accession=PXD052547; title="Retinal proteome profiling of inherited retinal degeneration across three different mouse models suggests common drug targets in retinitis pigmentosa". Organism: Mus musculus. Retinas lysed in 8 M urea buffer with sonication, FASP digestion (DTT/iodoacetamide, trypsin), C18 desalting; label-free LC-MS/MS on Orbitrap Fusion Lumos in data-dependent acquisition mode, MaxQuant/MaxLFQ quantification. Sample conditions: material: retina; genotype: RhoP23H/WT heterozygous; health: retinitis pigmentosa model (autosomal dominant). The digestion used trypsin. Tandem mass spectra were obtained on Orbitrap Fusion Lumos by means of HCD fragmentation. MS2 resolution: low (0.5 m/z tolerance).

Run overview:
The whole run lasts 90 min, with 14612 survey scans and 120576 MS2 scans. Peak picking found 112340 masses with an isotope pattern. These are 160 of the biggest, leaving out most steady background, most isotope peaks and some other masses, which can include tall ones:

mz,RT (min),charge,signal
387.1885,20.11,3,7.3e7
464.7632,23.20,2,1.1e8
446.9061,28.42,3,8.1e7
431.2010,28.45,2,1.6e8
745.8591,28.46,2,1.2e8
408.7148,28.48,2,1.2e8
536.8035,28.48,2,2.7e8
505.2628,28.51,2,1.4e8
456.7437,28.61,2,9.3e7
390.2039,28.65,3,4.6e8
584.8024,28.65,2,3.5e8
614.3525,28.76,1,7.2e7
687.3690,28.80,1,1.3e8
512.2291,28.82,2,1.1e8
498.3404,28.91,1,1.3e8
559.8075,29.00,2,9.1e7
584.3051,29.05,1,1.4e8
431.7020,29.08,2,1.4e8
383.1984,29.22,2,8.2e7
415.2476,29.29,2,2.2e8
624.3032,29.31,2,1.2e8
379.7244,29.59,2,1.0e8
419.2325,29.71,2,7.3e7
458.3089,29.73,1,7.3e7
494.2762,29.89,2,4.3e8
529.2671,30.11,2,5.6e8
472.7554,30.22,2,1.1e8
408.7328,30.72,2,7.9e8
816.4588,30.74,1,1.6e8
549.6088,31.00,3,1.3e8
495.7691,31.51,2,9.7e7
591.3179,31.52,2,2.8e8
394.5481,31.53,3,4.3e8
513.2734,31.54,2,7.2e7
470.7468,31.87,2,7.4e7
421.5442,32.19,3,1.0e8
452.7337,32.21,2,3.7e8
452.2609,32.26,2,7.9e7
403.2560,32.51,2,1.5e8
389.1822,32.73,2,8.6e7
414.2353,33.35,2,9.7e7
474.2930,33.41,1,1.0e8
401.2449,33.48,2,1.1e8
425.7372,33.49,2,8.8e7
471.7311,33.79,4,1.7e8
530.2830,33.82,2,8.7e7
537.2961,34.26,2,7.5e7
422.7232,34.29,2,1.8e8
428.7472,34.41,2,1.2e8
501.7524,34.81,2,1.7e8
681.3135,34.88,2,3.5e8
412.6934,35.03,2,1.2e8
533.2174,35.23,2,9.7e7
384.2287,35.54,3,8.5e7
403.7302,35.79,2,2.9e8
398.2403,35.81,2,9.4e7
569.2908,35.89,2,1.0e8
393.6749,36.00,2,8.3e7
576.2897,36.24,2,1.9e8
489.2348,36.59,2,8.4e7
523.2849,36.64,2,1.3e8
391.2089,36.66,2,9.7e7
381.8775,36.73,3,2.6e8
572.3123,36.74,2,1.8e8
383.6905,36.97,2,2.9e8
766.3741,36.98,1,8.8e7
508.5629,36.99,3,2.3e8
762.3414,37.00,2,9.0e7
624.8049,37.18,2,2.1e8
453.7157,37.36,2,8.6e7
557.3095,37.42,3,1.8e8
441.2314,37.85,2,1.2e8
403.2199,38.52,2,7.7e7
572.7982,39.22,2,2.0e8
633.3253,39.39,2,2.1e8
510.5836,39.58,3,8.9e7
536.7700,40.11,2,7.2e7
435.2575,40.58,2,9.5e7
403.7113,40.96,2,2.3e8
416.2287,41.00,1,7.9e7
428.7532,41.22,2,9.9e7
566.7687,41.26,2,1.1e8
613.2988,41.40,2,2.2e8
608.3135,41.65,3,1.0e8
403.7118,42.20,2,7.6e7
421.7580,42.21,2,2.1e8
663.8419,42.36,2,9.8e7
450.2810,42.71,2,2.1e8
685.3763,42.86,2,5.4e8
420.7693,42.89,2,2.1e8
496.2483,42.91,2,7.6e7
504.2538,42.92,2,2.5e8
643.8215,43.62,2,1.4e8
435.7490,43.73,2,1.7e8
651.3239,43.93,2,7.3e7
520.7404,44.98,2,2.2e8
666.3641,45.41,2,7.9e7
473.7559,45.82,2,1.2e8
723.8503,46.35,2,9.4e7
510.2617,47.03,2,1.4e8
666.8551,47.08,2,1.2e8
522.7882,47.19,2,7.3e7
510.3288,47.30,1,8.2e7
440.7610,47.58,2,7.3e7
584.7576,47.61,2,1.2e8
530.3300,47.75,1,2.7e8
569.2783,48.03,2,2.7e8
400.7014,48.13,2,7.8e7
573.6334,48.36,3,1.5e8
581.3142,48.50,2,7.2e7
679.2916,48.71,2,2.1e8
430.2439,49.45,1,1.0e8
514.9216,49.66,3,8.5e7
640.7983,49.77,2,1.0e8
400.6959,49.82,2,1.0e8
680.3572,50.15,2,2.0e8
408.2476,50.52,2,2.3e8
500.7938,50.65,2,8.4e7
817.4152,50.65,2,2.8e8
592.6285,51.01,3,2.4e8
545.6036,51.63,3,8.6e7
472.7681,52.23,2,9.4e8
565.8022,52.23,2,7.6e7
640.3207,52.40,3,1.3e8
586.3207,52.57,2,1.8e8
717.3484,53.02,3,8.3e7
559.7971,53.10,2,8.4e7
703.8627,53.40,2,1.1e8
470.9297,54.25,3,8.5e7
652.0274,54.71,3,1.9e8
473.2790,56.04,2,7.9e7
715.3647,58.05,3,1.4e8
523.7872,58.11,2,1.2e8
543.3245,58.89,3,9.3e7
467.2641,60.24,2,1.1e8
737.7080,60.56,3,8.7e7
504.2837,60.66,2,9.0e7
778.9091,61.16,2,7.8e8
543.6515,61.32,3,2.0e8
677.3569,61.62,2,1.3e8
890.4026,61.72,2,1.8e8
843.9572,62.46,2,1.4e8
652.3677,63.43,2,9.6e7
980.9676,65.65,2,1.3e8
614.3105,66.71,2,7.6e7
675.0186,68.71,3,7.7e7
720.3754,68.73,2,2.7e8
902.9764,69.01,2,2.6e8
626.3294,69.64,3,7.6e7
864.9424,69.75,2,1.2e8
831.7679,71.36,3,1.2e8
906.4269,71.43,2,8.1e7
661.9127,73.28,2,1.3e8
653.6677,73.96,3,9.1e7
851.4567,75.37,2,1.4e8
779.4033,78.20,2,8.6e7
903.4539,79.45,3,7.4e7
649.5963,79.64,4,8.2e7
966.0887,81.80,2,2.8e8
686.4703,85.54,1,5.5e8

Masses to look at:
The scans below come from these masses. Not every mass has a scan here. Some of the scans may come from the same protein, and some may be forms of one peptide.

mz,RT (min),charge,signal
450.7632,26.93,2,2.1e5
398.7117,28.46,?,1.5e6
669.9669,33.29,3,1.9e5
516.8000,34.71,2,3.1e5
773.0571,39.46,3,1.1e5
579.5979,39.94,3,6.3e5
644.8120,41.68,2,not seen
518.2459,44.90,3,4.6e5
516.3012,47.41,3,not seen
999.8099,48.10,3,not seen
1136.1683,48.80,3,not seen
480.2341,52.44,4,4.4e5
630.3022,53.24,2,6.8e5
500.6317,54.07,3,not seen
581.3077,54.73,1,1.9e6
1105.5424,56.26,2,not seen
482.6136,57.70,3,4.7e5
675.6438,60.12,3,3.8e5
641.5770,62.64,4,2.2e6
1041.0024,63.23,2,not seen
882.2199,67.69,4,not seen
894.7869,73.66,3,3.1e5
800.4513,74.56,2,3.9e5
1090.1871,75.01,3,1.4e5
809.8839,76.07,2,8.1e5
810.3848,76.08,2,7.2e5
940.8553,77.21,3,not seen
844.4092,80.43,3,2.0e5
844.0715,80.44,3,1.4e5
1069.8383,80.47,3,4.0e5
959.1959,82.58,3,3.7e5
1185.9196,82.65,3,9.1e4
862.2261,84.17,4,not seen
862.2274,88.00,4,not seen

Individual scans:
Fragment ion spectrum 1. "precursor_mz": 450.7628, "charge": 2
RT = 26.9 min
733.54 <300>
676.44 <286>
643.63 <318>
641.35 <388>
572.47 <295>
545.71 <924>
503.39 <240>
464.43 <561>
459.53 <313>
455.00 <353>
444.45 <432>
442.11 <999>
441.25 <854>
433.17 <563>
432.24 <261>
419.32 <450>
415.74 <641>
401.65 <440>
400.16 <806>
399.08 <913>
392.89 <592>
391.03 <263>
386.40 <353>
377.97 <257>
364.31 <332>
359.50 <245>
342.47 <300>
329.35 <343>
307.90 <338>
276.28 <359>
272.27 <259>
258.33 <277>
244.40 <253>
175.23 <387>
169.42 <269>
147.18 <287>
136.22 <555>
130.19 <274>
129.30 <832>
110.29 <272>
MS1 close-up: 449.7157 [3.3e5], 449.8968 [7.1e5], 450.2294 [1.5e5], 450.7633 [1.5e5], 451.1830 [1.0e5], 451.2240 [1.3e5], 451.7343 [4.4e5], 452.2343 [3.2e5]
Top candidate: AGEALSKPK
Match probability: 0.99
Alternative assignments: none in contention
Source protein: Visual system homeobox 2 (Vsx2, Q61412)
Interpreted peaks:
| m/z | ion |
|---|---|
| 129.30 | b2+ |
| 147.18 | y1+ |
| 244.40 | y2+ |
| 258.33 | b3+ |
| 329.35 | b4+ |
| 377.97 | b8++ or y7-H2O++ |
| 415.74 | y8++ |
| 442.11 | parent-H2O++ |
| 459.53 | y4+ |
| 572.47 | y5+ |
| 643.63 | y6+ |

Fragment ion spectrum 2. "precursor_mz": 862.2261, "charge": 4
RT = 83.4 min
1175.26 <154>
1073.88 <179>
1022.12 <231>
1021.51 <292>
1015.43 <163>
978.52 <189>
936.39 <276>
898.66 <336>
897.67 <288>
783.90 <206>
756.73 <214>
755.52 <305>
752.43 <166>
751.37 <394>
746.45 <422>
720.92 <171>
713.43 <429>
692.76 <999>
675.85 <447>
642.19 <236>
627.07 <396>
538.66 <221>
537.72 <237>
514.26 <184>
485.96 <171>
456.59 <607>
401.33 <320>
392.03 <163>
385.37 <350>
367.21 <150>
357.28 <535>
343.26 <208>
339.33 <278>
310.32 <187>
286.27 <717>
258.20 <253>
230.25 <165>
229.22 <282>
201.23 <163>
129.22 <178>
Top candidate: IDGVEQLNNILVIGMTNRPDLIDEALLRPGR at M+1
Match probability: 0.80
Alternative assignments: none in contention
Source protein: Vesicle-fusing ATPase (Nsf, P46460), if the peptide is right
Interpreted peaks:
| m/z | ion |
|---|---|
| 201.23 | a2+ |
| 229.22 | b2+ |
| 258.20 | a3+ |
| 286.27 | b3+ |
| 357.28 | a4+ |
| 367.21 | b4-H2O+ |
| 385.37 | b4+ |
| 392.03 | y7++ |
| 456.59 | y8++ |
| 514.26 | b5+ |
| 627.07 | y11++ |
| 675.85 | y18+++ |
| 713.43 | y19+++ |
| 746.45 | y20+++ |
| 755.52 | b7+ |
| 783.90 | y21+++ |
| 897.67 | y24+++ |
| 1175.26 | y21++ |

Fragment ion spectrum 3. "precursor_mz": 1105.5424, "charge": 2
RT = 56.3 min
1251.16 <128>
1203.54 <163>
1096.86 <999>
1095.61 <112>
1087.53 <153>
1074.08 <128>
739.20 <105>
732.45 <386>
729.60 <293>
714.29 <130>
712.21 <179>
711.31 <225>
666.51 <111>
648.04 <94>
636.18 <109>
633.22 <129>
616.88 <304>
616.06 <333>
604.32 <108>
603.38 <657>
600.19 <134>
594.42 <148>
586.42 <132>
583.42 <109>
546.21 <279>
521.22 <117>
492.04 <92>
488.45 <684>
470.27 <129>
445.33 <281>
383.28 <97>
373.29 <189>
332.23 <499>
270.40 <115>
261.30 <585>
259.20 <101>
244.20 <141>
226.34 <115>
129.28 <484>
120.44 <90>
Top candidate: KEDDKLTEEEFIEGTLANK at M+1
Match probability: 0.55
Alternative assignments: none in contention
Source protein: Recoverin (Rcvrn, P34057), if the peptide is right
Interpreted peaks:
| m/z | ion |
|---|---|
| 129.28 | y1-H2O+ |
| 244.20 | y2-NH3+ |
| 261.30 | y2+ |
| 332.23 | y3+ |
| 373.29 | b3+ |
| 445.33 | y4+ |
| 470.27 | b4-H2O+ |
| 488.45 | b4+ |
| 546.21 | y5+ |
| 586.42 | y6-NH3+ |
| 603.38 | y6+ |
| 604.32 | y6+ M+1 |
| 616.06 | b5+ |
| 711.31 | b6-H2O+ |
| 714.29 | y7-H2O+ |
| 729.60 | b6+ |
| 732.45 | y7+ |

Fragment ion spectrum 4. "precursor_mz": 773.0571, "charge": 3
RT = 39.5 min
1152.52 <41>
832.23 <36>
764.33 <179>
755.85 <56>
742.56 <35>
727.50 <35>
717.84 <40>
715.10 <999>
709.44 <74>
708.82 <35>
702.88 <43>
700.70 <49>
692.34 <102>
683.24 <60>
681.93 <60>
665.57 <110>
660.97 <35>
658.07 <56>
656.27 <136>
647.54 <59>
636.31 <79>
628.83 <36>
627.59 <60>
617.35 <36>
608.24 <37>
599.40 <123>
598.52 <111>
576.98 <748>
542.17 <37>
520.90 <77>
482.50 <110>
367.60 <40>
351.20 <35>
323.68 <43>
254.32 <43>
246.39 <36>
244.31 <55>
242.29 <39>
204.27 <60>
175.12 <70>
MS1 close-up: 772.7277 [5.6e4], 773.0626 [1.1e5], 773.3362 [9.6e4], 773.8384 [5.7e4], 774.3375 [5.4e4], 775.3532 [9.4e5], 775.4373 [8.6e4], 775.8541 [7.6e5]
Top candidate: SSPPATDPGPVPSSPSQEPPTKR at M+1
Match probability: 0.50
Alternative assignments: none in contention
Source protein: UBX domain-containing protein 1 (Ubxn1, Q922Y1), if the peptide is right
Interpreted peaks:
| m/z | ion |
|---|---|
| 351.20 | b4-H2O+ |
| 598.52 | y5+ |
| 656.27 | b7+ |
| 709.44 | y6-H2O+ |
| 715.10 | y21+++ |
| 727.50 | y6+ |

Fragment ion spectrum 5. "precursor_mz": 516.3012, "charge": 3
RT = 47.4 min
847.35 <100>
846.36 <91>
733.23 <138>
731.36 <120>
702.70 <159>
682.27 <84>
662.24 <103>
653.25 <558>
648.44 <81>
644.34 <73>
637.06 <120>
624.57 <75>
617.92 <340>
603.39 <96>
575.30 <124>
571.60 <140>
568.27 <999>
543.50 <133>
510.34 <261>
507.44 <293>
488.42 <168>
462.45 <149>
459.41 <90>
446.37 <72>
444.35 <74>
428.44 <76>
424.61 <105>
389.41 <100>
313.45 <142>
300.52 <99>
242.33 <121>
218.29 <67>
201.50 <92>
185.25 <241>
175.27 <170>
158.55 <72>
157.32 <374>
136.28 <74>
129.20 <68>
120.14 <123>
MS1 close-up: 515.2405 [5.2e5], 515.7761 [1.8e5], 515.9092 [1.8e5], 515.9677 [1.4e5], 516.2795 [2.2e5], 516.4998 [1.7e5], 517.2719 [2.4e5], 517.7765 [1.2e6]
Top candidate: AAVAVPN(deam)RPPDAVLR
Match probability: 0.55
Alternative assignments: AAVAVPNRPPDAVLR at M+1, 0.05
The 1 Da shift has two readings: isotope or deamidation.
Source protein: Peroxisomal multifunctional enzyme type 2 (Hsd17b4, P51660), if the peptide is right
Interpreted peaks, assuming the first:
| m/z | ion |
|---|---|
| 157.32 | y1-H2O+ or b4++ |
| 175.27 | y1+ |
| 242.33 | b3+ |
| 462.45 | y8++ |
| 568.27 | y10++ |
| 617.92 | y11++ |
| 624.57 | b7+ |
| 653.25 | y12++ |

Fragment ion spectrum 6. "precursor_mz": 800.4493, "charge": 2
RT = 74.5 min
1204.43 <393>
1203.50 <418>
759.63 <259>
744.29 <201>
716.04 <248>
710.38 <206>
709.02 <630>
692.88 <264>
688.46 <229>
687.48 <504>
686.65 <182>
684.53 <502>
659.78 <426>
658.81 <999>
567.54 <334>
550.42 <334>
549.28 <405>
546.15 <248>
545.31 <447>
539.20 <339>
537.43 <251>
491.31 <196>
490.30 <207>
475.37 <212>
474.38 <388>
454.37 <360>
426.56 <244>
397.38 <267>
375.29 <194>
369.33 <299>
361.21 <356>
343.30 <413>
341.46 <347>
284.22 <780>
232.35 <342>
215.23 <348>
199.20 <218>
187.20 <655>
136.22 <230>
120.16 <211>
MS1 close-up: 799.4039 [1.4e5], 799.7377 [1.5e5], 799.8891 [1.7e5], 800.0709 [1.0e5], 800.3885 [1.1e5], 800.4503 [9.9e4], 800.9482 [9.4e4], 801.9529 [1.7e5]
Top candidate: LGILGLC(cam)NTLAIEGR
Match probability: 0.99
Alternative assignments: none in contention
Source protein: Peroxisomal multifunctional enzyme type 2 (Hsd17b4, P51660)
Interpreted peaks:
| m/z | ion |
|---|---|
| 232.35 | y2+ |
| 284.22 | b3+ |
| 361.21 | y3+ |
| 369.33 | a4+ |
| 397.38 | b4+ |
| 426.56 | a5+ |
| 454.37 | b5+ |
| 474.38 | y4+ |
| 545.31 | y5+ |
| 567.54 | b6+ |
| 658.81 | y12++ or y6+ |
| 744.29 | y14++ |
| 759.63 | y7+ |
| 1203.50 | y11+ |
| 1204.43 | y11+ M+1 |

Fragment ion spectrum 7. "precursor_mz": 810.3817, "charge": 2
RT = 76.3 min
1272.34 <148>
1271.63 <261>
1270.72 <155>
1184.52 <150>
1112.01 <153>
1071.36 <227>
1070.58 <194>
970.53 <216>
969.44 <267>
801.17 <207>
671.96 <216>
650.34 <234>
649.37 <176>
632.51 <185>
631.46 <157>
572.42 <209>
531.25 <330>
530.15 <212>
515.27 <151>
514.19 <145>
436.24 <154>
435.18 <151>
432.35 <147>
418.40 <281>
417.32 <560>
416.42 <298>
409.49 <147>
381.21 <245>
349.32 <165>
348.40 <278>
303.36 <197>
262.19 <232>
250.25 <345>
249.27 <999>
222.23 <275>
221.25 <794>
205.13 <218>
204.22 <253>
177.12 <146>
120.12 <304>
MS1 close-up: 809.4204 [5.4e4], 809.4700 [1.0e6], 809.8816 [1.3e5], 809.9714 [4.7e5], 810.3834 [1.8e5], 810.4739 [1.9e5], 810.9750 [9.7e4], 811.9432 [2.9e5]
Top candidate: GFGFVTFMDQAGVDK at M+1
Match probability: 0.30
Alternative assignments: none in contention
Source protein: RNA-binding protein Musashi homolog 1 (Msi1, Q61474), if the peptide is right
Interpreted peaks:
| m/z | ion |
|---|---|
| 120.12 | immonium F |
| 177.12 | a2+ |
| 262.19 | y2+ or b3+ |
| 381.21 | a4+ |
| 432.35 | y8++ |
| 801.17 | parent-H2O++ |
| 1184.52 | b11-NH3+ |

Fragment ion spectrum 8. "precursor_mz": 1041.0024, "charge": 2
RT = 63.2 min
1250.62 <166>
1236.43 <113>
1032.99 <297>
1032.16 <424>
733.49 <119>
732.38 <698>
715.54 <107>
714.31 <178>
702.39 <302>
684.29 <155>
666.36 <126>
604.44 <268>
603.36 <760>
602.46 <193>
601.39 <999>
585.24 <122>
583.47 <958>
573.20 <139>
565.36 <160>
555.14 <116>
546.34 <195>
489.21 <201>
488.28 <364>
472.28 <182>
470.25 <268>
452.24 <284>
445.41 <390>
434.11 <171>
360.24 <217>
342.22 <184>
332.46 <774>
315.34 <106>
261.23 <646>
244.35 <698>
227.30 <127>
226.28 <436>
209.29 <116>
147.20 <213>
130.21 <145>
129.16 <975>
Top candidate: EDDKLTEEEFIEGTLANK
Match probability: 0.99
Alternative assignments: none in contention
Source protein: Recoverin (Rcvrn, P34057)
Interpreted peaks:
| m/z | ion |
|---|---|
| 129.16 | y1-H2O+ |
| 147.20 | y1+ |
| 261.23 | y2+ |
| 315.34 | y3-NH3+ |
| 332.46 | y3+ |
| 342.22 | b3-H2O+ |
| 360.24 | b3+ |
| 445.41 | y4+ |
| 470.25 | b4-H2O+ |
| 488.28 | b4+ |
| 546.34 | y5+ |
| 573.20 | a5+ |
| 583.47 | b5-H2O+ |
| 601.39 | b5+ |
| 602.46 | b5+ M+1 |
| 603.36 | y6+ |
| 604.44 | y6+ M+1 |
| 684.29 | b6-H2O+ |
| 702.39 | b6+ |
| 714.31 | y7-H2O+ |
| 732.38 | y7+ |
| 733.49 | y7+ M+1 |
| 1032.16 | parent-H2O++ |
| 1236.43 | b10+ |
| 1250.62 | y11+ |

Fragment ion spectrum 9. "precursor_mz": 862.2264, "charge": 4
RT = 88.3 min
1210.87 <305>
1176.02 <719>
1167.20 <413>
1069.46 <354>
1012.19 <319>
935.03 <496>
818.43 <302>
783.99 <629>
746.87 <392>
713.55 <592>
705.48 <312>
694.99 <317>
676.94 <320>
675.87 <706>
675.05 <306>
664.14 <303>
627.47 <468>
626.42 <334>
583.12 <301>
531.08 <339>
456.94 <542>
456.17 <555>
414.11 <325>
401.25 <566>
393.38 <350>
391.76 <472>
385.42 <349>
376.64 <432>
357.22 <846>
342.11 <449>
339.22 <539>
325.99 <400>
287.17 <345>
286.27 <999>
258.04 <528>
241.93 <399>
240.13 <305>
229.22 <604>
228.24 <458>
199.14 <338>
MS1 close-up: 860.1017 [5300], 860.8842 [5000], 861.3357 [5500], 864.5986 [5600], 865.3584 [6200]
Top candidate: IDGVEQLNNILVIGMTNRPDLIDEALLRPGR at M+1
Match probability: 0.80
Alternative assignments: none in contention
Source protein: Vesicle-fusing ATPase (Nsf, P46460), if the peptide is right
Interpreted peaks:
| m/z | ion |
|---|---|
| 229.22 | b2+ |
| 286.27 | b3+ |
| 385.42 | b4+ |
| 783.99 | y21+++ |
| 1069.46 | y19++ |

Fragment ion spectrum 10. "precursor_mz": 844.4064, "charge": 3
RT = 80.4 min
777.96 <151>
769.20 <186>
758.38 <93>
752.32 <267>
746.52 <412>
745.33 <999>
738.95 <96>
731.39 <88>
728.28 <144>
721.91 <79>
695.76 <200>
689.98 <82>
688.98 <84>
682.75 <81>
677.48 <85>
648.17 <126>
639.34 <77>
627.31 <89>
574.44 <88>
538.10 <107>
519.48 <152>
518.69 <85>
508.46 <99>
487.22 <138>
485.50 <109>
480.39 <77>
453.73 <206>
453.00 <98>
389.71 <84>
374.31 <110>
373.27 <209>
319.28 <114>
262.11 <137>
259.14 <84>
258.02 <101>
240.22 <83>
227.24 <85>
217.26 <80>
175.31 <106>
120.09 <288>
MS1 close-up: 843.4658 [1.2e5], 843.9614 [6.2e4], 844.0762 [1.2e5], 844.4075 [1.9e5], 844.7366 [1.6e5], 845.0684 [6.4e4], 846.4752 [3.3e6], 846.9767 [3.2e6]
Top candidate: EQSPLLHLDLFNFAC(cam)PEAEGSR at M+1
Match probability: 0.75
Alternative assignments: EQSPLLHLDLFN(deam)FAC(cam)PEAEGSR, 0.05; EQ(deam)SPLLHLDLFNFAC(cam)PEAEGSR, 0.05
Source protein: Coiled-coil domain-containing protein 177 (Ccdc177, Q3UHB8)
Interpreted peaks, assuming the first:
| m/z | ion |
|---|---|
| 120.09 | immonium F |
| 258.02 | b2+ |
| 262.11 | y2+ |
| 319.28 | y3+ |
| 373.27 | y7++ |
| 648.17 | y6+ |
| 728.28 | y7-NH3+ |
| 745.33 | y7+ |
| 746.52 | y7+ M+1 |
| 777.96 | b13++ |

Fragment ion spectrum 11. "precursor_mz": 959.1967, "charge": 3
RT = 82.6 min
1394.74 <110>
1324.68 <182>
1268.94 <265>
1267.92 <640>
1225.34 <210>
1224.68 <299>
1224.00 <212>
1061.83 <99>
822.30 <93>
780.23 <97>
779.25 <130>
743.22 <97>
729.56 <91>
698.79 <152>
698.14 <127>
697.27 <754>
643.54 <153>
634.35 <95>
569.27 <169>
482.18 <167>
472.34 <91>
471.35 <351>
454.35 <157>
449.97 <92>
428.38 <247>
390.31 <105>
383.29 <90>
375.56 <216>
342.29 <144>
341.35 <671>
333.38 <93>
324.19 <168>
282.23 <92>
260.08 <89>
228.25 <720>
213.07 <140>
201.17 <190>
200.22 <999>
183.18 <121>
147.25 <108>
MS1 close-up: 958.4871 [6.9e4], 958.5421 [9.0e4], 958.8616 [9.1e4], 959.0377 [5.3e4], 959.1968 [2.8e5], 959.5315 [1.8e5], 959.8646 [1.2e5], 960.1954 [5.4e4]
Top candidate: NLISPDLGVVFLNVPEN(deam)LKDPEPNIK
Match probability: 0.70
Alternative assignments: NLISPDLGVVFLNVPENLKDPEPNIK at M+1, 0.10
Source protein: Microtubule-associated protein 1B (Map1b, P14873), if the peptide is right
Interpreted peaks, assuming the first:
| m/z | ion |
|---|---|
| 147.25 | y1+ |
| 200.22 | a2+ |
| 228.25 | b2+ |
| 341.35 | b3+ |
| 428.38 | b4+ |
| 454.35 | y4-NH3+ |
| 471.35 | y4+ |
| 472.34 | y4+ M+1 |
| 1224.68 | y22++ |
| 1267.92 | y23++ |
| 1324.68 | y24++ |
| 1394.74 | y12+ |

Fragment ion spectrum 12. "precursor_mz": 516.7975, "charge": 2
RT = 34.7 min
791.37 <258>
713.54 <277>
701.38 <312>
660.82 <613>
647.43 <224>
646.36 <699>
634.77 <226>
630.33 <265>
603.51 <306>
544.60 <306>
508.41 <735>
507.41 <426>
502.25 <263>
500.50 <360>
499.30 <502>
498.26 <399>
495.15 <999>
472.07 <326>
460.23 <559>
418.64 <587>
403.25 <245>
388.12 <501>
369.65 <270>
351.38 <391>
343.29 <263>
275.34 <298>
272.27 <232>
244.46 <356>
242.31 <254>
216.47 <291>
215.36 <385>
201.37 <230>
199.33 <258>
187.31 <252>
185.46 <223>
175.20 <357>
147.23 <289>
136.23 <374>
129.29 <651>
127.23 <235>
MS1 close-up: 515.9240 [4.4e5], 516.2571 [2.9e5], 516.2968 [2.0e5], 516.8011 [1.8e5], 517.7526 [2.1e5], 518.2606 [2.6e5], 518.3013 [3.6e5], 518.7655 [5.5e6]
Top candidate: KLMSLGDIR
Match probability: 0.90
Alternative assignments: KLAM(ox)LNAQK, 0.10
Another sequence also explains some of the peaks.
Source protein: Dystonin (Dst, Q91ZU6)
Interpreted peaks, assuming the first:
| m/z | ion |
|---|---|
| 175.20 | y1+ |
| 242.31 | b2+ |
| 403.25 | y3+ |
| 460.23 | y4+ |
| 630.33 | b6+ |
| 791.37 | y7+ |

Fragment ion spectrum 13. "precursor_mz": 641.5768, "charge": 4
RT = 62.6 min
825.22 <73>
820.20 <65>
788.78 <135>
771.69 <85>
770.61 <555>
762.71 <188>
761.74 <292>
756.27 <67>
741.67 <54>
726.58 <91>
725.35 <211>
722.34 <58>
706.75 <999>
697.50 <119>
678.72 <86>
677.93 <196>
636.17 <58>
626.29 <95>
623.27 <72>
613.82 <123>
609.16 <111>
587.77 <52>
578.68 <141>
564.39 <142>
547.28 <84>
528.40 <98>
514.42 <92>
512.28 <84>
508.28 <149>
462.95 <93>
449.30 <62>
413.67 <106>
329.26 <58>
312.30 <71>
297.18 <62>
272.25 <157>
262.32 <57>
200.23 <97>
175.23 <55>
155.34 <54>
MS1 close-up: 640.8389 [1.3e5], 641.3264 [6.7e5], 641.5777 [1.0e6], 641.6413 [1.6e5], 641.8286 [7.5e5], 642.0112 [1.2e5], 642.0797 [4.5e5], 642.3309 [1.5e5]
Top candidate: AGAPPGLFNVVQGGAATGQFLC(cam)HHR at M+1
Match probability: 0.85
Alternative assignments: none in contention
Source protein: 4-trimethylaminobutyraldehyde dehydrogenase (Aldh9a1, Q9JLJ2)
Interpreted peaks:
| m/z | ion |
|---|---|
| 175.23 | y1+ |
| 200.23 | b3+ |
| 297.18 | b4+ |
| 312.30 | y2+ |
| 449.30 | y3+ |
| 462.95 | b10++ |
| 564.39 | b7+ |
| 578.68 | y9++ |
| 609.16 | y4+ |
| 613.82 | y10++ |
| 677.93 | y12++ |
| 697.50 | y13-H2O++ |
| 706.75 | y13++ |
| 722.34 | y5+ |
| 756.27 | y21+++ |
| 770.61 | y14++ |
| 788.78 | y22+++ |
| 820.20 | y15++ |

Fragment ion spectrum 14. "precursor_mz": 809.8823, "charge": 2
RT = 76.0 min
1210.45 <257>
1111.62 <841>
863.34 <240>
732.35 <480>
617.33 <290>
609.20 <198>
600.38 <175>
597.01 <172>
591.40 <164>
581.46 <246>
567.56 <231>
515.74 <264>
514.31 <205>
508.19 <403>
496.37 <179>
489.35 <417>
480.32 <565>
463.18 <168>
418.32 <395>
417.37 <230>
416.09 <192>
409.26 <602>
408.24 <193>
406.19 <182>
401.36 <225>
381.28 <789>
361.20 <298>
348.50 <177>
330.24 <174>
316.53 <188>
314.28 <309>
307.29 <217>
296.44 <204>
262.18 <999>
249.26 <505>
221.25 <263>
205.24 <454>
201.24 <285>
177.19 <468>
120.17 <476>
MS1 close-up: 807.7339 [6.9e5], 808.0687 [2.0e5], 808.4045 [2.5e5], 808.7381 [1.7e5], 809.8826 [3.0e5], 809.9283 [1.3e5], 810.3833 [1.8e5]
Top candidate: GFGFVTFMDQAGVDK
Match probability: 0.99
Alternative assignments: none in contention
Source protein: RNA-binding protein Musashi homolog 1 (Msi1, Q61474)
Interpreted peaks:
| m/z | ion |
|---|---|
| 120.17 | immonium F |
| 177.19 | a2+ |
| 205.24 | b2+ |
| 262.18 | y2+ or b3+ |
| 361.20 | y3+ |
| 381.28 | a4+ |
| 401.36 | y4-NH3+ |
| 409.26 | b4+ |
| 418.32 | y4+ |
| 480.32 | a5+ |
| 489.35 | y5+ |
| 508.19 | b5+ |
| 581.46 | a6+ |
| 591.40 | b6-H2O+ |
| 597.01 | y11-H2O++ |
| 600.38 | y6-NH3+ |
| 609.20 | b6+ |
| 617.33 | y6+ |
| 732.35 | y7+ |
| 863.34 | y8+ |
| 1111.62 | y10+ |
| 1210.45 | y11+ |

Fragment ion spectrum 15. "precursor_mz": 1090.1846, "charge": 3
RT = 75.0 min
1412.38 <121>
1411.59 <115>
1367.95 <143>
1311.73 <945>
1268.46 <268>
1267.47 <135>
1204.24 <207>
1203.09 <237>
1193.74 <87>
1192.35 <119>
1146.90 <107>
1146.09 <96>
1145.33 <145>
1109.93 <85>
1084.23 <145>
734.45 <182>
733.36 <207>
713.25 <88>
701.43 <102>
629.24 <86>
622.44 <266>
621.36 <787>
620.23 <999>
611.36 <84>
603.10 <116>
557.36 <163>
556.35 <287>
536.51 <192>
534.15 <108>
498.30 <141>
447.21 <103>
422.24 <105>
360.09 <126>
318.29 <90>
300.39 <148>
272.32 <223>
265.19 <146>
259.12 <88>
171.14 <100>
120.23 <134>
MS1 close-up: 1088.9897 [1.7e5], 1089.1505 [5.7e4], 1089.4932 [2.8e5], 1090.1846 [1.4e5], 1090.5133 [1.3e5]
Top candidate: STEESLSEDAFTESELSPIREELLSSEPR at M+1
Match probability: 0.35
Alternative assignments: none in contention
Source protein: Oxidation resistance protein 1 (Oxr1, Q4KMM3), if the peptide is right
Interpreted peaks:
| m/z | ion |
|---|---|
| 120.23 | immonium F |
| 171.14 | b2-H2O+ |
| 272.32 | y2+ |
| 318.29 | b3+ |
| 447.21 | b4+ |
| 534.15 | b5+ |
| 629.24 | b6-H2O+ |
| 1084.23 | parent-H2O+++ |
| 1109.93 | y19++ |
| 1203.09 | y21++ |
| 1267.47 | y22++ |
| 1367.95 | y24++ |
| 1411.59 | y25++ |

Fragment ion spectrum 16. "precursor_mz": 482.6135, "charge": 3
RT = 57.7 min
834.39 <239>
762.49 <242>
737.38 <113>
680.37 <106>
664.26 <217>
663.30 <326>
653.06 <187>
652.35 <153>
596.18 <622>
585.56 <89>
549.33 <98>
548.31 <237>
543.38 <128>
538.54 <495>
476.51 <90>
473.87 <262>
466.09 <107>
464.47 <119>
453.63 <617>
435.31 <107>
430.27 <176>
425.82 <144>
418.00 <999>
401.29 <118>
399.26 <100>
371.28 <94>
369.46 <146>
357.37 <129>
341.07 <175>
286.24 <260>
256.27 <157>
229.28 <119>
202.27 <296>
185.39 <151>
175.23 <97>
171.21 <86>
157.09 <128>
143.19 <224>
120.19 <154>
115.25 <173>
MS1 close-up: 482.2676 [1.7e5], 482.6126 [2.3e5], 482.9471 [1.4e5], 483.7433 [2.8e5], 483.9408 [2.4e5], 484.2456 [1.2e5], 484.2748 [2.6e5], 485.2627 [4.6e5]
Top candidate: AALDGLAPGHLLAAR
Match probability: 0.99
Alternative assignments: none in contention
Source protein: Visual system homeobox 2 (Vsx2, Q61412)
Interpreted peaks:
| m/z | ion |
|---|---|
| 143.19 | b2+ |
| 157.09 | y1-H2O+ |
| 175.23 | y1+ |
| 256.27 | b3+ |
| 369.46 | y7++ |
| 371.28 | b4+ |
| 418.00 | y8++ |
| 430.27 | y4+ |
| 453.63 | y9++ |
| 538.54 | y11++ |
| 543.38 | y5+ |
| 596.18 | y12++ |
| 652.35 | y13++ |
| 680.37 | y6+ |
| 737.38 | y7+ |
| 834.39 | y8+ |

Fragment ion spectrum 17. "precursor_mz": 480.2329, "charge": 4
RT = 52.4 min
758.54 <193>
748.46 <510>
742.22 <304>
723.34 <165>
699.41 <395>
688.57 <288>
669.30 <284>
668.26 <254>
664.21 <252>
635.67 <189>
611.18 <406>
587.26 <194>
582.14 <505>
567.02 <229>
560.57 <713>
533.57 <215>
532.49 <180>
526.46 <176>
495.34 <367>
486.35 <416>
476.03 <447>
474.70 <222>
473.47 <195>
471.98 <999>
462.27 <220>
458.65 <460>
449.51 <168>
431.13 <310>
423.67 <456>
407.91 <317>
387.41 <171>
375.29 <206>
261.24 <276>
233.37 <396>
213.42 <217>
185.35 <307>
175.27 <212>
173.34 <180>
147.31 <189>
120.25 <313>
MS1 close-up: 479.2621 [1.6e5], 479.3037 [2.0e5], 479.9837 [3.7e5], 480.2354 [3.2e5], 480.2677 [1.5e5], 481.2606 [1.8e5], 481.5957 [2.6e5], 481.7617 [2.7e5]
Top candidate: SSM(ox)LFDTMQHHLALNR at M+1
Match probability: 0.40
Alternative assignments: SSM(ox)LFDTMQHHLALN(deam)R, 0.25; SSM(ox)LFDTMQ(deam)HHLALNR, 0.20
Source protein: Microtubule-associated protein 1B (Map1b, P14873)
Interpreted peaks, assuming the first:
| m/z | ion |
|---|---|
| 120.25 | immonium F |
| 175.27 | y1+ or b2+ |
| 407.91 | y10+++ |
| 473.47 | y4+ |
| 560.57 | y9++ |
| 582.14 | b5+ |
| 611.18 | y10++ |
| 668.26 | y11++ |
| 669.30 | a6+ |
| 723.34 | y6+ |
| 742.22 | y12++ |
| 758.54 | b13++ |

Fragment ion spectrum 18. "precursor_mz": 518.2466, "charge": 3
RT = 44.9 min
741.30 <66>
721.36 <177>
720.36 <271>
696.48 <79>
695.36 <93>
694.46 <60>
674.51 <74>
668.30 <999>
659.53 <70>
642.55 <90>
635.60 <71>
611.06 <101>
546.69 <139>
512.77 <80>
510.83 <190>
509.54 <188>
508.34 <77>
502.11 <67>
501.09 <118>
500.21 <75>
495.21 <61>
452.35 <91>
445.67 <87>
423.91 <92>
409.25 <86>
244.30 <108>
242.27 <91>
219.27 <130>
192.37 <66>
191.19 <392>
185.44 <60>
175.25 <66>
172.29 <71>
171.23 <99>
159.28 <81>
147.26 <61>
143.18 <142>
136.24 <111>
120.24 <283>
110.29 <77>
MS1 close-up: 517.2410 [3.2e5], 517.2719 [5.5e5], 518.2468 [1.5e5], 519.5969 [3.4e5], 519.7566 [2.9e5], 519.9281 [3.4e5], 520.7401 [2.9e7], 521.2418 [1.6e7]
Top candidate: AFNEAHYPDVYAR
Match probability: 0.99
Alternative assignments: none in contention
Source protein: Visual system homeobox 2 (Vsx2, Q61412)
Interpreted peaks:
| m/z | ion |
|---|---|
| 120.24 | immonium F |
| 136.24 | immonium Y |
| 175.25 | y1+ |
| 191.19 | a2+ |
| 219.27 | b2+ |
| 409.25 | y3+ |
| 445.67 | y11+++ |
| 508.34 | y4+ |
| 510.83 | y8++ |
| 546.69 | y9++ |
| 611.06 | y10++ |
| 668.30 | y11++ |
| 720.36 | y6+ |
| 741.30 | y12++ |

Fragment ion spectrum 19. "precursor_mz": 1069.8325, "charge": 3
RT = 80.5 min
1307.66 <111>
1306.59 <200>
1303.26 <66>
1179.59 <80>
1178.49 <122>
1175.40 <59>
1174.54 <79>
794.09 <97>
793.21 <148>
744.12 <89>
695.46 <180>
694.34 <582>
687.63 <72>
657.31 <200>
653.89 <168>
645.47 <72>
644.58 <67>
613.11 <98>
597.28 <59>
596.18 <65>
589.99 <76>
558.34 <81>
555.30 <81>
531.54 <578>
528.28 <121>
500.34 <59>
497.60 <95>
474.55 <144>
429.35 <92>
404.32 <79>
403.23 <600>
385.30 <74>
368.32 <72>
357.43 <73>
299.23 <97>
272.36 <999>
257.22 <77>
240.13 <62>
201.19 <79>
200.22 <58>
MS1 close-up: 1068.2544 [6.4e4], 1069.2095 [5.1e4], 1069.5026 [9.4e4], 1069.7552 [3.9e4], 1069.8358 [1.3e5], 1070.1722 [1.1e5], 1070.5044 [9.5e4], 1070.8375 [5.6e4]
Top candidate: VAEDLESEGLMAEEVQ(deam)AVQQQEVYGAMPR
Match probability: 0.45
Alternative assignments: VAEDLESEGLMAEEVQAVQQQEVYGAMPR at M+1, 0.35
Source protein: Spectrin alpha chain, non-erythrocytic 1 (Sptan1, P16546), if the peptide is right
Interpreted peaks, assuming the first:
| m/z | ion |
|---|---|
| 272.36 | y2+ |
| 385.30 | y3-H2O+ |
| 403.23 | y3+ |
| 404.32 | y3+ M+1 |
| 474.55 | y4+ |
| 500.34 | a5+ |
| 528.28 | b5+ |
| 531.54 | y5+ |
| 589.99 | y10++ |
| 653.89 | y11++ |
| 657.31 | b6+ |
| 694.34 | y6+ |
| 695.46 | y6+ M+1 |
| 793.21 | y7+ or b15-H2O++ |
| 1174.54 | b11+ |
| 1175.40 | b11+ M+1 |
| 1178.49 | y10+ |
| 1179.59 | y10+ M+1 |
| 1306.59 | y11+ |
| 1307.66 | y11+ M+1 |

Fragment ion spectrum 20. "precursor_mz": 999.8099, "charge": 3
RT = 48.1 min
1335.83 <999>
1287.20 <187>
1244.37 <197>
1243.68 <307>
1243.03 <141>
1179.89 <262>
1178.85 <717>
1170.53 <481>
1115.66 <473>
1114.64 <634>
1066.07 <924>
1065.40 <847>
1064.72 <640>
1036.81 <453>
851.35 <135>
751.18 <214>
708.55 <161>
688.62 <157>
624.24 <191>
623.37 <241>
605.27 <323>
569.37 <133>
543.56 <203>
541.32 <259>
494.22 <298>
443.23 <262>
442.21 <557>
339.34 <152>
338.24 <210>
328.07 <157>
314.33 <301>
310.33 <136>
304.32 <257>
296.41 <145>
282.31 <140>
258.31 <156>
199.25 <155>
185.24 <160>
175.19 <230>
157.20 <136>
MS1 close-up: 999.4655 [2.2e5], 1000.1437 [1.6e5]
Top candidate: EPTPSEQVGPEGSGSAAGESRPILTEEER at M+1
Match probability: 0.25
Alternative assignments: EPTPSEQ(deam)VGPEGSGSAAGESRPILTEEER, 0.15
Source protein: UBX domain-containing protein 1 (Ubxn1, Q922Y1), if the peptide is right
Interpreted peaks, assuming the first:
| m/z | ion |
|---|---|
| 157.20 | y1-H2O+ |
| 175.19 | y1+ |
| 199.25 | a2+ |
| 304.32 | y2+ |
| 328.07 | b3+ |
| 494.22 | b5-H2O+ or y8++ |
| 623.37 | b6-H2O+ |
| 708.55 | y12++ |
| 751.18 | b7-H2O+ |
| 851.35 | y16++ or b8-NH3+ |
| 1036.81 | y20++ |
| 1065.40 | y21++ |
| 1114.64 | y22++ |
| 1178.85 | y23++ |
| 1243.03 | y24++ |

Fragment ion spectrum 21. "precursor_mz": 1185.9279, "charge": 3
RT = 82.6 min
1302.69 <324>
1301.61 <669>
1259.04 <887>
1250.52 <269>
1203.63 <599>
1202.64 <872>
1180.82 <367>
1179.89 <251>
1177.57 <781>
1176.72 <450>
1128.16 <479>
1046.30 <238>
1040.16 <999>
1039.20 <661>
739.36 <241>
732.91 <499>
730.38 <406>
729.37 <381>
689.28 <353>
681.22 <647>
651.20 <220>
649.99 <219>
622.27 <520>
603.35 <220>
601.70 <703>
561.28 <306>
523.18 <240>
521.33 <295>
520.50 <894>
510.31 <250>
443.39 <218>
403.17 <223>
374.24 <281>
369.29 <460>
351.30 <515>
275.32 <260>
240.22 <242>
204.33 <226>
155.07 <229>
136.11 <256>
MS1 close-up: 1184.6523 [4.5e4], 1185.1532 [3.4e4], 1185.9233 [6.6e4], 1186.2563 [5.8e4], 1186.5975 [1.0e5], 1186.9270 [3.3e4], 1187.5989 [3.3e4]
Top candidate: GFFN(deam)ALHSELGQYPGITFC(cam)NVYPGPVQSDIVK
Match probability: 0.50
Alternative assignments: GFFNALHSELGQYPGITFC(cam)NVYPGPVQSDIVK at M+1, 0.10; GFFNALHSELGQ(deam)YPGITFC(cam)NVYPGPVQSDIVK, 0.05
Source protein: Dehydrogenase/reductase SDR family member 7 (Dhrs7, Q9CXR1), if the peptide is right
Interpreted peaks, assuming the first:
| m/z | ion |
|---|---|
| 136.11 | immonium Y |
| 443.39 | y8++ |
| 561.28 | y5+ |
| 601.70 | y11++ |
| 651.20 | b6+ |
| 689.28 | y6+ |
| 1046.30 | y19++ |
| 1128.16 | b20++ |
| 1177.57 | b21++ |
| 1179.89 | parent-H2O+++ |
| 1202.64 | y11+ |
| 1203.63 | y11+ M+1 |
| 1250.52 | b22-NH3++ or b22-H2O++ |
| 1259.04 | b22++ |
| 1301.61 | y12+ |
| 1302.69 | y12+ M+1 |

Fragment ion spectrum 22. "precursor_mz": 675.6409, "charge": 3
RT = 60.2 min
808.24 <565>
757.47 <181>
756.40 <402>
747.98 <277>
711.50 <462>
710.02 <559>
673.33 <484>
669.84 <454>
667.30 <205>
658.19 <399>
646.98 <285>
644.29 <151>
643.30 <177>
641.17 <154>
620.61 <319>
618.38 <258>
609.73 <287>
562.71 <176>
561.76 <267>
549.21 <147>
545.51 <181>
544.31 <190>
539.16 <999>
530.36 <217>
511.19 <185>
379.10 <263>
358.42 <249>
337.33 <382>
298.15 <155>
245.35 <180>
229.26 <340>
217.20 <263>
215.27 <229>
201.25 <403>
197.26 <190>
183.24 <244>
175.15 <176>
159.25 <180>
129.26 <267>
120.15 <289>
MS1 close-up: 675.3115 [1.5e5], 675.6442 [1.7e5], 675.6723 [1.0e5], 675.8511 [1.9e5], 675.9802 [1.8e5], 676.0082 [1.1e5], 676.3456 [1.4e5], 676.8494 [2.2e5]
Top candidate: LDEATDSFFQNPEAFHR at M+1
Match probability: 0.20
Alternative assignments: LDEATDSFFQN(deam)PEAFHR, 0.10
Source protein: DCN1-like protein 2 (Dcun1d2, Q8BZJ7), if the peptide is right
Interpreted peaks, assuming the first:
| m/z | ion |
|---|---|
| 120.15 | immonium F |
| 175.15 | y1+ |
| 201.25 | a2+ |
| 229.26 | b2+ |
| 530.36 | y4+ or b5+ |
| 646.98 | y10++ |
| 747.98 | y12++ or b13++ |
| 756.40 | y6+ |
| 757.47 | y6+ M+1 |

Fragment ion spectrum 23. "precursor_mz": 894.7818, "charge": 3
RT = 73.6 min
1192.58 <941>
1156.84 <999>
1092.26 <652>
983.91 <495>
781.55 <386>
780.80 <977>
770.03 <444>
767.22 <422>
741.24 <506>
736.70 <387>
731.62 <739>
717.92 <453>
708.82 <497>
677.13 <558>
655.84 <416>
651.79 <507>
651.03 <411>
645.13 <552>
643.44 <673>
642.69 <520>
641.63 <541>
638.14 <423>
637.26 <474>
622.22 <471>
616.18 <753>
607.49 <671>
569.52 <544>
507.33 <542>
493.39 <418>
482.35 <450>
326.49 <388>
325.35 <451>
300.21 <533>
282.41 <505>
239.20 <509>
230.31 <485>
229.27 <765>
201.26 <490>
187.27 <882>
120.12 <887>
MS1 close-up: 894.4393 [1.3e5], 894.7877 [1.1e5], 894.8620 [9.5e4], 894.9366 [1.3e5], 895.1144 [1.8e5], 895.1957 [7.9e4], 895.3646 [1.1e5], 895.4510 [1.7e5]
Top candidate: none found

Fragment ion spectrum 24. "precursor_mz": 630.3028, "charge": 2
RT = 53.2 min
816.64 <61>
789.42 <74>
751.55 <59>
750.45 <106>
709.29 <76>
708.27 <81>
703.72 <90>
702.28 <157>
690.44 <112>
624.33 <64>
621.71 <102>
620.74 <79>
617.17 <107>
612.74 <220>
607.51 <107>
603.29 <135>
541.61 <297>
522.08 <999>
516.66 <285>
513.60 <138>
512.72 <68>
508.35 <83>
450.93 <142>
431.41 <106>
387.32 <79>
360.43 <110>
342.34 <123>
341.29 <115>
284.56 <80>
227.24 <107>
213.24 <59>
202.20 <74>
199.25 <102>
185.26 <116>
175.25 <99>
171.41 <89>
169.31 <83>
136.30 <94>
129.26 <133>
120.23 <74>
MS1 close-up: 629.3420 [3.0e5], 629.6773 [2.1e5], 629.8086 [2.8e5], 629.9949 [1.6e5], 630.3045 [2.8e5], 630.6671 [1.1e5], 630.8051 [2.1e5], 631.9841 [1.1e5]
Top candidate: SGGASPWWAAGGR
Match probability: 0.90
Alternative assignments: none in contention
Source protein: NAD(+) hydrolase SARM1 (Sarm1, Q6PDS3)
Interpreted peaks:
| m/z | ion |
|---|---|
| 175.25 | y1+ |
| 202.20 | b3+ |
| 342.34 | b5-H2O+ or y4-H2O+ |
| 360.43 | y4+ or b5+ |
| 431.41 | y5+ |
| 450.93 | y8++ |
| 621.71 | parent-H2O++ |

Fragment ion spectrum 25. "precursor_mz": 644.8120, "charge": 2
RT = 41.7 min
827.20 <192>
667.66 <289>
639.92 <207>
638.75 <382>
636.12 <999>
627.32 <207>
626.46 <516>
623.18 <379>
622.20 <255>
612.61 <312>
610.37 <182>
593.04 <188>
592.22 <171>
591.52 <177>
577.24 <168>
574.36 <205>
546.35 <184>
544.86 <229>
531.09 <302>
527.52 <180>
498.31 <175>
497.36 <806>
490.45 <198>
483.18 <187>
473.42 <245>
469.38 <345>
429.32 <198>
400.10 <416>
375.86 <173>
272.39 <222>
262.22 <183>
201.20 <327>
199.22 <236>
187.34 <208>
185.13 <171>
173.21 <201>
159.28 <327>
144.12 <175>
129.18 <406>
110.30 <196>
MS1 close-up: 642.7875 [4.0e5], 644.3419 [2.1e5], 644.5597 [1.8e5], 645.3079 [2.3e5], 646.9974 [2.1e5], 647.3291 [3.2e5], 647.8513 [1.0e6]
Top candidate: ISC(cam)TC(cam)GLPQPR
Match probability: 0.99
Alternative assignments: none in contention
Source protein: Gamma-aminobutyric acid receptor subunit rho-1 (Gabrr1, P56475)
Interpreted peaks:
| m/z | ion |
|---|---|
| 173.21 | a2+ |
| 201.20 | b2+ |
| 272.39 | y2+ |
| 400.10 | y3+ |
| 497.36 | y4+ |
| 498.31 | y4+ M+1 |
| 544.86 | y9++ |
| 610.37 | y5+ |
| 622.20 | b5+ |
| 636.12 | parent-H2O++ |
| 667.66 | y6+ |

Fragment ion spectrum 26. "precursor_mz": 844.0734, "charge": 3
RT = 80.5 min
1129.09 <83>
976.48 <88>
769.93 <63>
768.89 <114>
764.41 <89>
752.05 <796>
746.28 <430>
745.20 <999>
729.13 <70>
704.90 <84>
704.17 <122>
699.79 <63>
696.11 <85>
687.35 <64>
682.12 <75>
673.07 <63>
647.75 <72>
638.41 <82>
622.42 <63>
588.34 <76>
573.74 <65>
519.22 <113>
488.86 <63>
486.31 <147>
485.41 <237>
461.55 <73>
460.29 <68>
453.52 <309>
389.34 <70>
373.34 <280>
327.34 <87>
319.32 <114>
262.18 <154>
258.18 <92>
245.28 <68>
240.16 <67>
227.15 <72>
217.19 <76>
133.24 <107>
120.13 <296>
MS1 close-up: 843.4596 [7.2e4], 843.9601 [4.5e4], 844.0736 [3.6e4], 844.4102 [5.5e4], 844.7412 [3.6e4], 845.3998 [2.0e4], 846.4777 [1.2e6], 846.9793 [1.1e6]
Top candidate: EQSPLLHLDLFNFAC(cam)PEAEGSR
Match probability: 0.90
Alternative assignments: none in contention
Source protein: Coiled-coil domain-containing protein 177 (Ccdc177, Q3UHB8)
Interpreted peaks:
| m/z | ion |
|---|---|
| 120.13 | immonium F |
| 240.16 | b2-H2O+ |
| 245.28 | y2-NH3+ |
| 258.18 | b2+ |
| 262.18 | y2+ |
| 319.32 | y3+ |
| 373.34 | y7++ |
| 453.52 | y8++ |
| 488.86 | y9++ |
| 519.22 | y5+ |
| 638.41 | b11-H2O++ |
| 704.17 | b12++ |
| 745.20 | y7+ |
| 746.28 | y7+ M+1 |
| 768.89 | b13-H2O++ |
| 976.48 | y9+ |

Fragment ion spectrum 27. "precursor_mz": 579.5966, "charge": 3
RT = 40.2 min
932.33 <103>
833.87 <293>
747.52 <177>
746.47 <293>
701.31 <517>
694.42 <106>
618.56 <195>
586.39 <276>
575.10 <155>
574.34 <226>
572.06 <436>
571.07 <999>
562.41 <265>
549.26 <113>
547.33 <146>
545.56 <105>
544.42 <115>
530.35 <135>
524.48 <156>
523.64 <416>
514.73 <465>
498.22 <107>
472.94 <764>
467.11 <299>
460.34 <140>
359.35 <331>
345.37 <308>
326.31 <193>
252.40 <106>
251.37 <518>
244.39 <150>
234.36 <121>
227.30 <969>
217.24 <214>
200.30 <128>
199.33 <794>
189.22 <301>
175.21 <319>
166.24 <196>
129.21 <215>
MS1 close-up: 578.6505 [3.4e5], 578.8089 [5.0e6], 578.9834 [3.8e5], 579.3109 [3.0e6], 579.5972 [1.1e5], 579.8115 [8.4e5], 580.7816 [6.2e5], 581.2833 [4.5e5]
Top candidate: KETESDQDDAEKADR
Match probability: 0.90
Alternative assignments: none in contention
Source protein: 480-kDa ankyrinG (Ank3, W6PPR4)
Interpreted peaks:
| m/z | ion |
|---|---|
| 175.21 | y1+ |
| 345.37 | y6++ |
| 359.35 | b3+ |
| 467.11 | b8++ |
| 547.33 | a5+ |
| 618.56 | y5+ |

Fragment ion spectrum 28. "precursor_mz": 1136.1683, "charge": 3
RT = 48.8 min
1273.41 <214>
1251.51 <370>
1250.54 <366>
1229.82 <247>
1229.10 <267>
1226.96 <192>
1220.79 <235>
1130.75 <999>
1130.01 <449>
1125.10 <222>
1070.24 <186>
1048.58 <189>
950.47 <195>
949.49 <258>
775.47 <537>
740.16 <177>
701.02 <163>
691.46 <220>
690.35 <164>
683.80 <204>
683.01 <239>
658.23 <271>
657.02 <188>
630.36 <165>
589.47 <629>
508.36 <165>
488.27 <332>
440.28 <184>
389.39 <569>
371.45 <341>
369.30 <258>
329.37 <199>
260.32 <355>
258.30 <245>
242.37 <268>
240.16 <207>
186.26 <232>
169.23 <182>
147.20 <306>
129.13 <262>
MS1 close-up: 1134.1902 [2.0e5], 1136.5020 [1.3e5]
Top candidate: GQDNQDSSHQESSLQQEAGEDSVSSGETVELK at M+1
Match probability: 0.80
Alternative assignments: none in contention
Source protein: Oxidation resistance protein 1 (Oxr1, Q4KMM3), if the peptide is right
Interpreted peaks:
| m/z | ion |
|---|---|
| 129.13 | y1-H2O+ |
| 147.20 | y1+ |
| 169.23 | b2-NH3+ |
| 186.26 | b2+ |
| 242.37 | y2-H2O+ |
| 260.32 | y2+ |
| 389.39 | y3+ |
| 488.27 | y4+ |
| 589.47 | y5+ |
| 630.36 | a6+ |
| 658.23 | b6+ |
| 690.35 | y13++ |
| 701.02 | b13++ |
| 775.47 | y7+ |
| 949.49 | y9+ |
| 950.47 | y9+ M+1 |
| 1048.58 | y10+ |
| 1130.01 | parent-H2O+++ |
| 1229.10 | b23++ |
| 1250.54 | y12+ |

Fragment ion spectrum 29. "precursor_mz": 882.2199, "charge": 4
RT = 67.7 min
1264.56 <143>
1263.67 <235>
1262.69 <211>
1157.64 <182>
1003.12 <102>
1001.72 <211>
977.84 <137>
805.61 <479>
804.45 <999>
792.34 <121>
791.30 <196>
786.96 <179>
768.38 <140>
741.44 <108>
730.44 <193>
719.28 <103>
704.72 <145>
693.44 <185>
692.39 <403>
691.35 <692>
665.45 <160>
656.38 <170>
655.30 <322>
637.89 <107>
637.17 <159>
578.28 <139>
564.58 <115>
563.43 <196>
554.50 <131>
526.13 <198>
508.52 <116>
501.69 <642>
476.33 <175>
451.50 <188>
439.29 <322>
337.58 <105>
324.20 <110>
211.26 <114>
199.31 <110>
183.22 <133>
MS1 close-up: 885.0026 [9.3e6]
Top candidate: LIQHAQIPPEDSEIITNM(ox)AHLGVPIVTDSTLR at M+1
Match probability: 0.85
Alternative assignments: none in contention
Source protein: Syntaxin-binding protein 1 (Stxbp1, O08599)
Interpreted peaks:
| m/z | ion |
|---|---|
| 451.50 | b8++ |
| 476.33 | y4+ |
| 501.69 | y9++ |
| 563.43 | b5+ |
| 665.45 | b12++ |
| 691.35 | b6+ |
| 692.39 | y6+ |
| 693.44 | y6+ M+1 |
| 791.30 | y7+ |
| 792.34 | y7+ M+1 |
| 804.45 | b7+ |
| 805.61 | b7+ M+1 |
| 977.84 | y18++ |
| 1001.72 | y9+ |
| 1157.64 | y11+ |
| 1262.69 | b23++ |

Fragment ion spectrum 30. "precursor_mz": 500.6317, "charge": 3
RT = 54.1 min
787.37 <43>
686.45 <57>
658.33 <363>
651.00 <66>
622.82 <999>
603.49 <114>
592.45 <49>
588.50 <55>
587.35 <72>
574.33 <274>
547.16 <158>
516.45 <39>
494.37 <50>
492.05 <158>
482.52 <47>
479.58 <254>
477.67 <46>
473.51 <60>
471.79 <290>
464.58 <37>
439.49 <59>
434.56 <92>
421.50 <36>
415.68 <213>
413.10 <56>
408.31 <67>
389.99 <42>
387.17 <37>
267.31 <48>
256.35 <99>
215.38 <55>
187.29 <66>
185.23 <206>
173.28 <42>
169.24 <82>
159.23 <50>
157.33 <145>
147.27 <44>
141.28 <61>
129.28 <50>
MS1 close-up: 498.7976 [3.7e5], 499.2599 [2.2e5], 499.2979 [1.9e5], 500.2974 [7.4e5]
Top candidate: EVDKSVQVGKGLLK
Match probability: 0.45
Alternative assignments: none in contention
Source protein: Little elongation complex subunit 1 (Ice1, E9Q286), if the peptide is right
Interpreted peaks:
| m/z | ion |
|---|---|
| 147.27 | y1+ |
| 187.29 | y3++ |
| 471.79 | b9++ or y9++ |
| 658.33 | b6+ |

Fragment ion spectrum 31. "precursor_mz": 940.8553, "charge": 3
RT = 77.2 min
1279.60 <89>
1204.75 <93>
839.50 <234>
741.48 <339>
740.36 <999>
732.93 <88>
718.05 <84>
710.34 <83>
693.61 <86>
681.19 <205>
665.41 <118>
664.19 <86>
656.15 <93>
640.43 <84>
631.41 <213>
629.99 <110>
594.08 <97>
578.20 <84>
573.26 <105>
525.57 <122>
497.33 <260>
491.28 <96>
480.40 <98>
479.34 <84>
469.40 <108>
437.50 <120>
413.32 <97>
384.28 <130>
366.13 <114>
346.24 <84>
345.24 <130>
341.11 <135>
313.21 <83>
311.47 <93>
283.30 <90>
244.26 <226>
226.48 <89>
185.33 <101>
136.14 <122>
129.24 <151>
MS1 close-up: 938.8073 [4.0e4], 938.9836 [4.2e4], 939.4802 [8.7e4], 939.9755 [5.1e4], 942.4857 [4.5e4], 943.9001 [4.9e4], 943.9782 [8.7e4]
Top candidate: VLQAIDSIHQVGVYC(cam)LALVPANTLPK at M+1
Match probability: 0.85
Alternative assignments: none in contention
Source protein: Disco-interacting protein 2 homolog B (Dip2b, Q3UH60) (or a close relative)
Interpreted peaks:
| m/z | ion |
|---|---|
| 136.14 | immonium Y |
| 244.26 | y2+ |
| 313.21 | a3+ |
| 341.11 | b3+ |
| 384.28 | a4+ |
| 497.33 | a5+ |
| 631.41 | b12++ |
| 640.43 | b6+ |
| 681.19 | b13++ |
| 710.34 | b7-NH3+ |
| 740.36 | y7+ |
| 741.48 | y7+ M+1 |
| 839.50 | y8+ |
| 1204.75 | b11+ or y22++ |
| 1279.60 | b24-H2O++ or y12-NH3+ |

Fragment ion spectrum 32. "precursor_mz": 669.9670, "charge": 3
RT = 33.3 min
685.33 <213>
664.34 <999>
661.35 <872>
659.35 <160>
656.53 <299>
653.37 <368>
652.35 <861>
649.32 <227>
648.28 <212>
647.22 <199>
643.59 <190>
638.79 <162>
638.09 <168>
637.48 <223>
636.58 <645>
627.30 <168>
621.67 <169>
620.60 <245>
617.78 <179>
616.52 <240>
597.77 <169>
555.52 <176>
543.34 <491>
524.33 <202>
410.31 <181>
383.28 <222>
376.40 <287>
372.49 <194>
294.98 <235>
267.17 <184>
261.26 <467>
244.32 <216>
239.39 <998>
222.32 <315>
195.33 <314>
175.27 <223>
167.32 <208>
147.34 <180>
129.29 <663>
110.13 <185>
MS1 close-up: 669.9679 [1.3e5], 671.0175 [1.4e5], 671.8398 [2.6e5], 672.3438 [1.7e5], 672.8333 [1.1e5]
Top candidate: THSGEKPYEC(cam)YIC(cam)HAR
Match probability: 0.90
Alternative assignments: none in contention
Source protein: Transcriptional repressor CTCF (Ctcf, Q61164)
Interpreted peaks:
| m/z | ion |
|---|---|
| 110.13 | immonium H |
| 175.27 | y1+ |
| 383.28 | y3+ or b4+ |
| 410.31 | y6++ |
| 543.34 | y4+ |
| 636.58 | y9++ |
| 656.53 | y5+ |
| 664.34 | parent-H2O+++ |

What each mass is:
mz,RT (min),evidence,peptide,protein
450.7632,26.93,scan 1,AGEALSKPK,Vsx2
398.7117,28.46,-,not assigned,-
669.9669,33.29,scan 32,THSGEKPYEC(cam)YIC(cam)HAR,Ctcf
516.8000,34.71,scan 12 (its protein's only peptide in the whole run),KLMSLGDIR,Dst (rests on one peptide)
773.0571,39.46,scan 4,SSPPATDPGPVPSSPSQEPPTKR at M+1 (only a guess),"Ubxn1, if the peptide is right"
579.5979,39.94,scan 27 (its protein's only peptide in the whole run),KETESDQDDAEKADR,Ank3 (rests on one peptide)
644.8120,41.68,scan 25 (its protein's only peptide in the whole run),ISC(cam)TC(cam)GLPQPR,Gabrr1 (rests on one peptide)
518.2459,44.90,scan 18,AFNEAHYPDVYAR,Vsx2
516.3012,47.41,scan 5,AAVAVPN(deam)RPPDAVLR (uncertain),"Hsd17b4, if the peptide is right"
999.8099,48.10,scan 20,EPTPSEQVGPEGSGSAAGESRPILTEEER at M+1 (only a guess),"Ubxn1, if the peptide is right"
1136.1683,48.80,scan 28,GQDNQDSSHQESSLQQEAGEDSVSSGETVELK at M+1 (uncertain),"Oxr1, if the peptide is right"
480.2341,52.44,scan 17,SSM(ox)LFDTMQHHLALNR at M+1 (modification uncertain),Map1b
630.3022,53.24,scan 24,SGGASPWWAAGGR,Sarm1
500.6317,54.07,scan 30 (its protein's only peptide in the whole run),EVDKSVQVGKGLLK (only a guess),"Ice1, if the peptide is right (rests on one peptide)"
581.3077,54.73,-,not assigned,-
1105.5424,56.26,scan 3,KEDDKLTEEEFIEGTLANK at M+1 (uncertain),"Rcvrn, if the peptide is right"
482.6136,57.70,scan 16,AALDGLAPGHLLAAR,Vsx2
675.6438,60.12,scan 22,LDEATDSFFQNPEAFHR at M+1 (only a guess),"Dcun1d2, if the peptide is right"
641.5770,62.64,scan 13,AGAPPGLFNVVQGGAATGQFLC(cam)HHR at M+1,Aldh9a1
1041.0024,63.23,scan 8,EDDKLTEEEFIEGTLANK,Rcvrn
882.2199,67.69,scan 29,LIQHAQIPPEDSEIITNM(ox)AHLGVPIVTDSTLR at M+1,Stxbp1
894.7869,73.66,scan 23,not assigned,-
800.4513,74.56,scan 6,LGILGLC(cam)NTLAIEGR,Hsd17b4
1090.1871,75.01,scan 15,STEESLSEDAFTESELSPIREELLSSEPR at M+1 (only a guess),"Oxr1, if the peptide is right"
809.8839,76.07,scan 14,GFGFVTFMDQAGVDK,Msi1
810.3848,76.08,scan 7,GFGFVTFMDQAGVDK at M+1 (only a guess),"Msi1, if the peptide is right"
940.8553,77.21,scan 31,VLQAIDSIHQVGVYC(cam)LALVPANTLPK at M+1,Dip2b (or a close relative)
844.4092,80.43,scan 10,EQSPLLHLDLFNFAC(cam)PEAEGSR at M+1 (modification uncertain),Ccdc177
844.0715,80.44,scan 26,EQSPLLHLDLFNFAC(cam)PEAEGSR,Ccdc177
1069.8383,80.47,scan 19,VAEDLESEGLMAEEVQ(deam)AVQQQEVYGAMPR (only a guess),"Sptan1, if the peptide is right"
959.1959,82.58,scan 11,NLISPDLGVVFLNVPEN(deam)LKDPEPNIK (uncertain),"Map1b, if the peptide is right"
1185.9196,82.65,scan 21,GFFN(deam)ALHSELGQYPGITFC(cam)NVYPGPVQSDIVK (uncertain),"Dhrs7, if the peptide is right"
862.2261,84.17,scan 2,IDGVEQLNNILVIGMTNRPDLIDEALLRPGR at M+1 (uncertain),"Nsf, if the peptide is right"
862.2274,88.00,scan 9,IDGVEQLNNILVIGMTNRPDLIDEALLRPGR at M+1 (uncertain),"Nsf, if the peptide is right"

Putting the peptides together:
- Scans 1, 16 and 18: 3 peptides of Visual system homeobox 2 (Vsx2, Q61412). These scans cover residues 5-13, 51-65 and 166-178 of its 361 residues.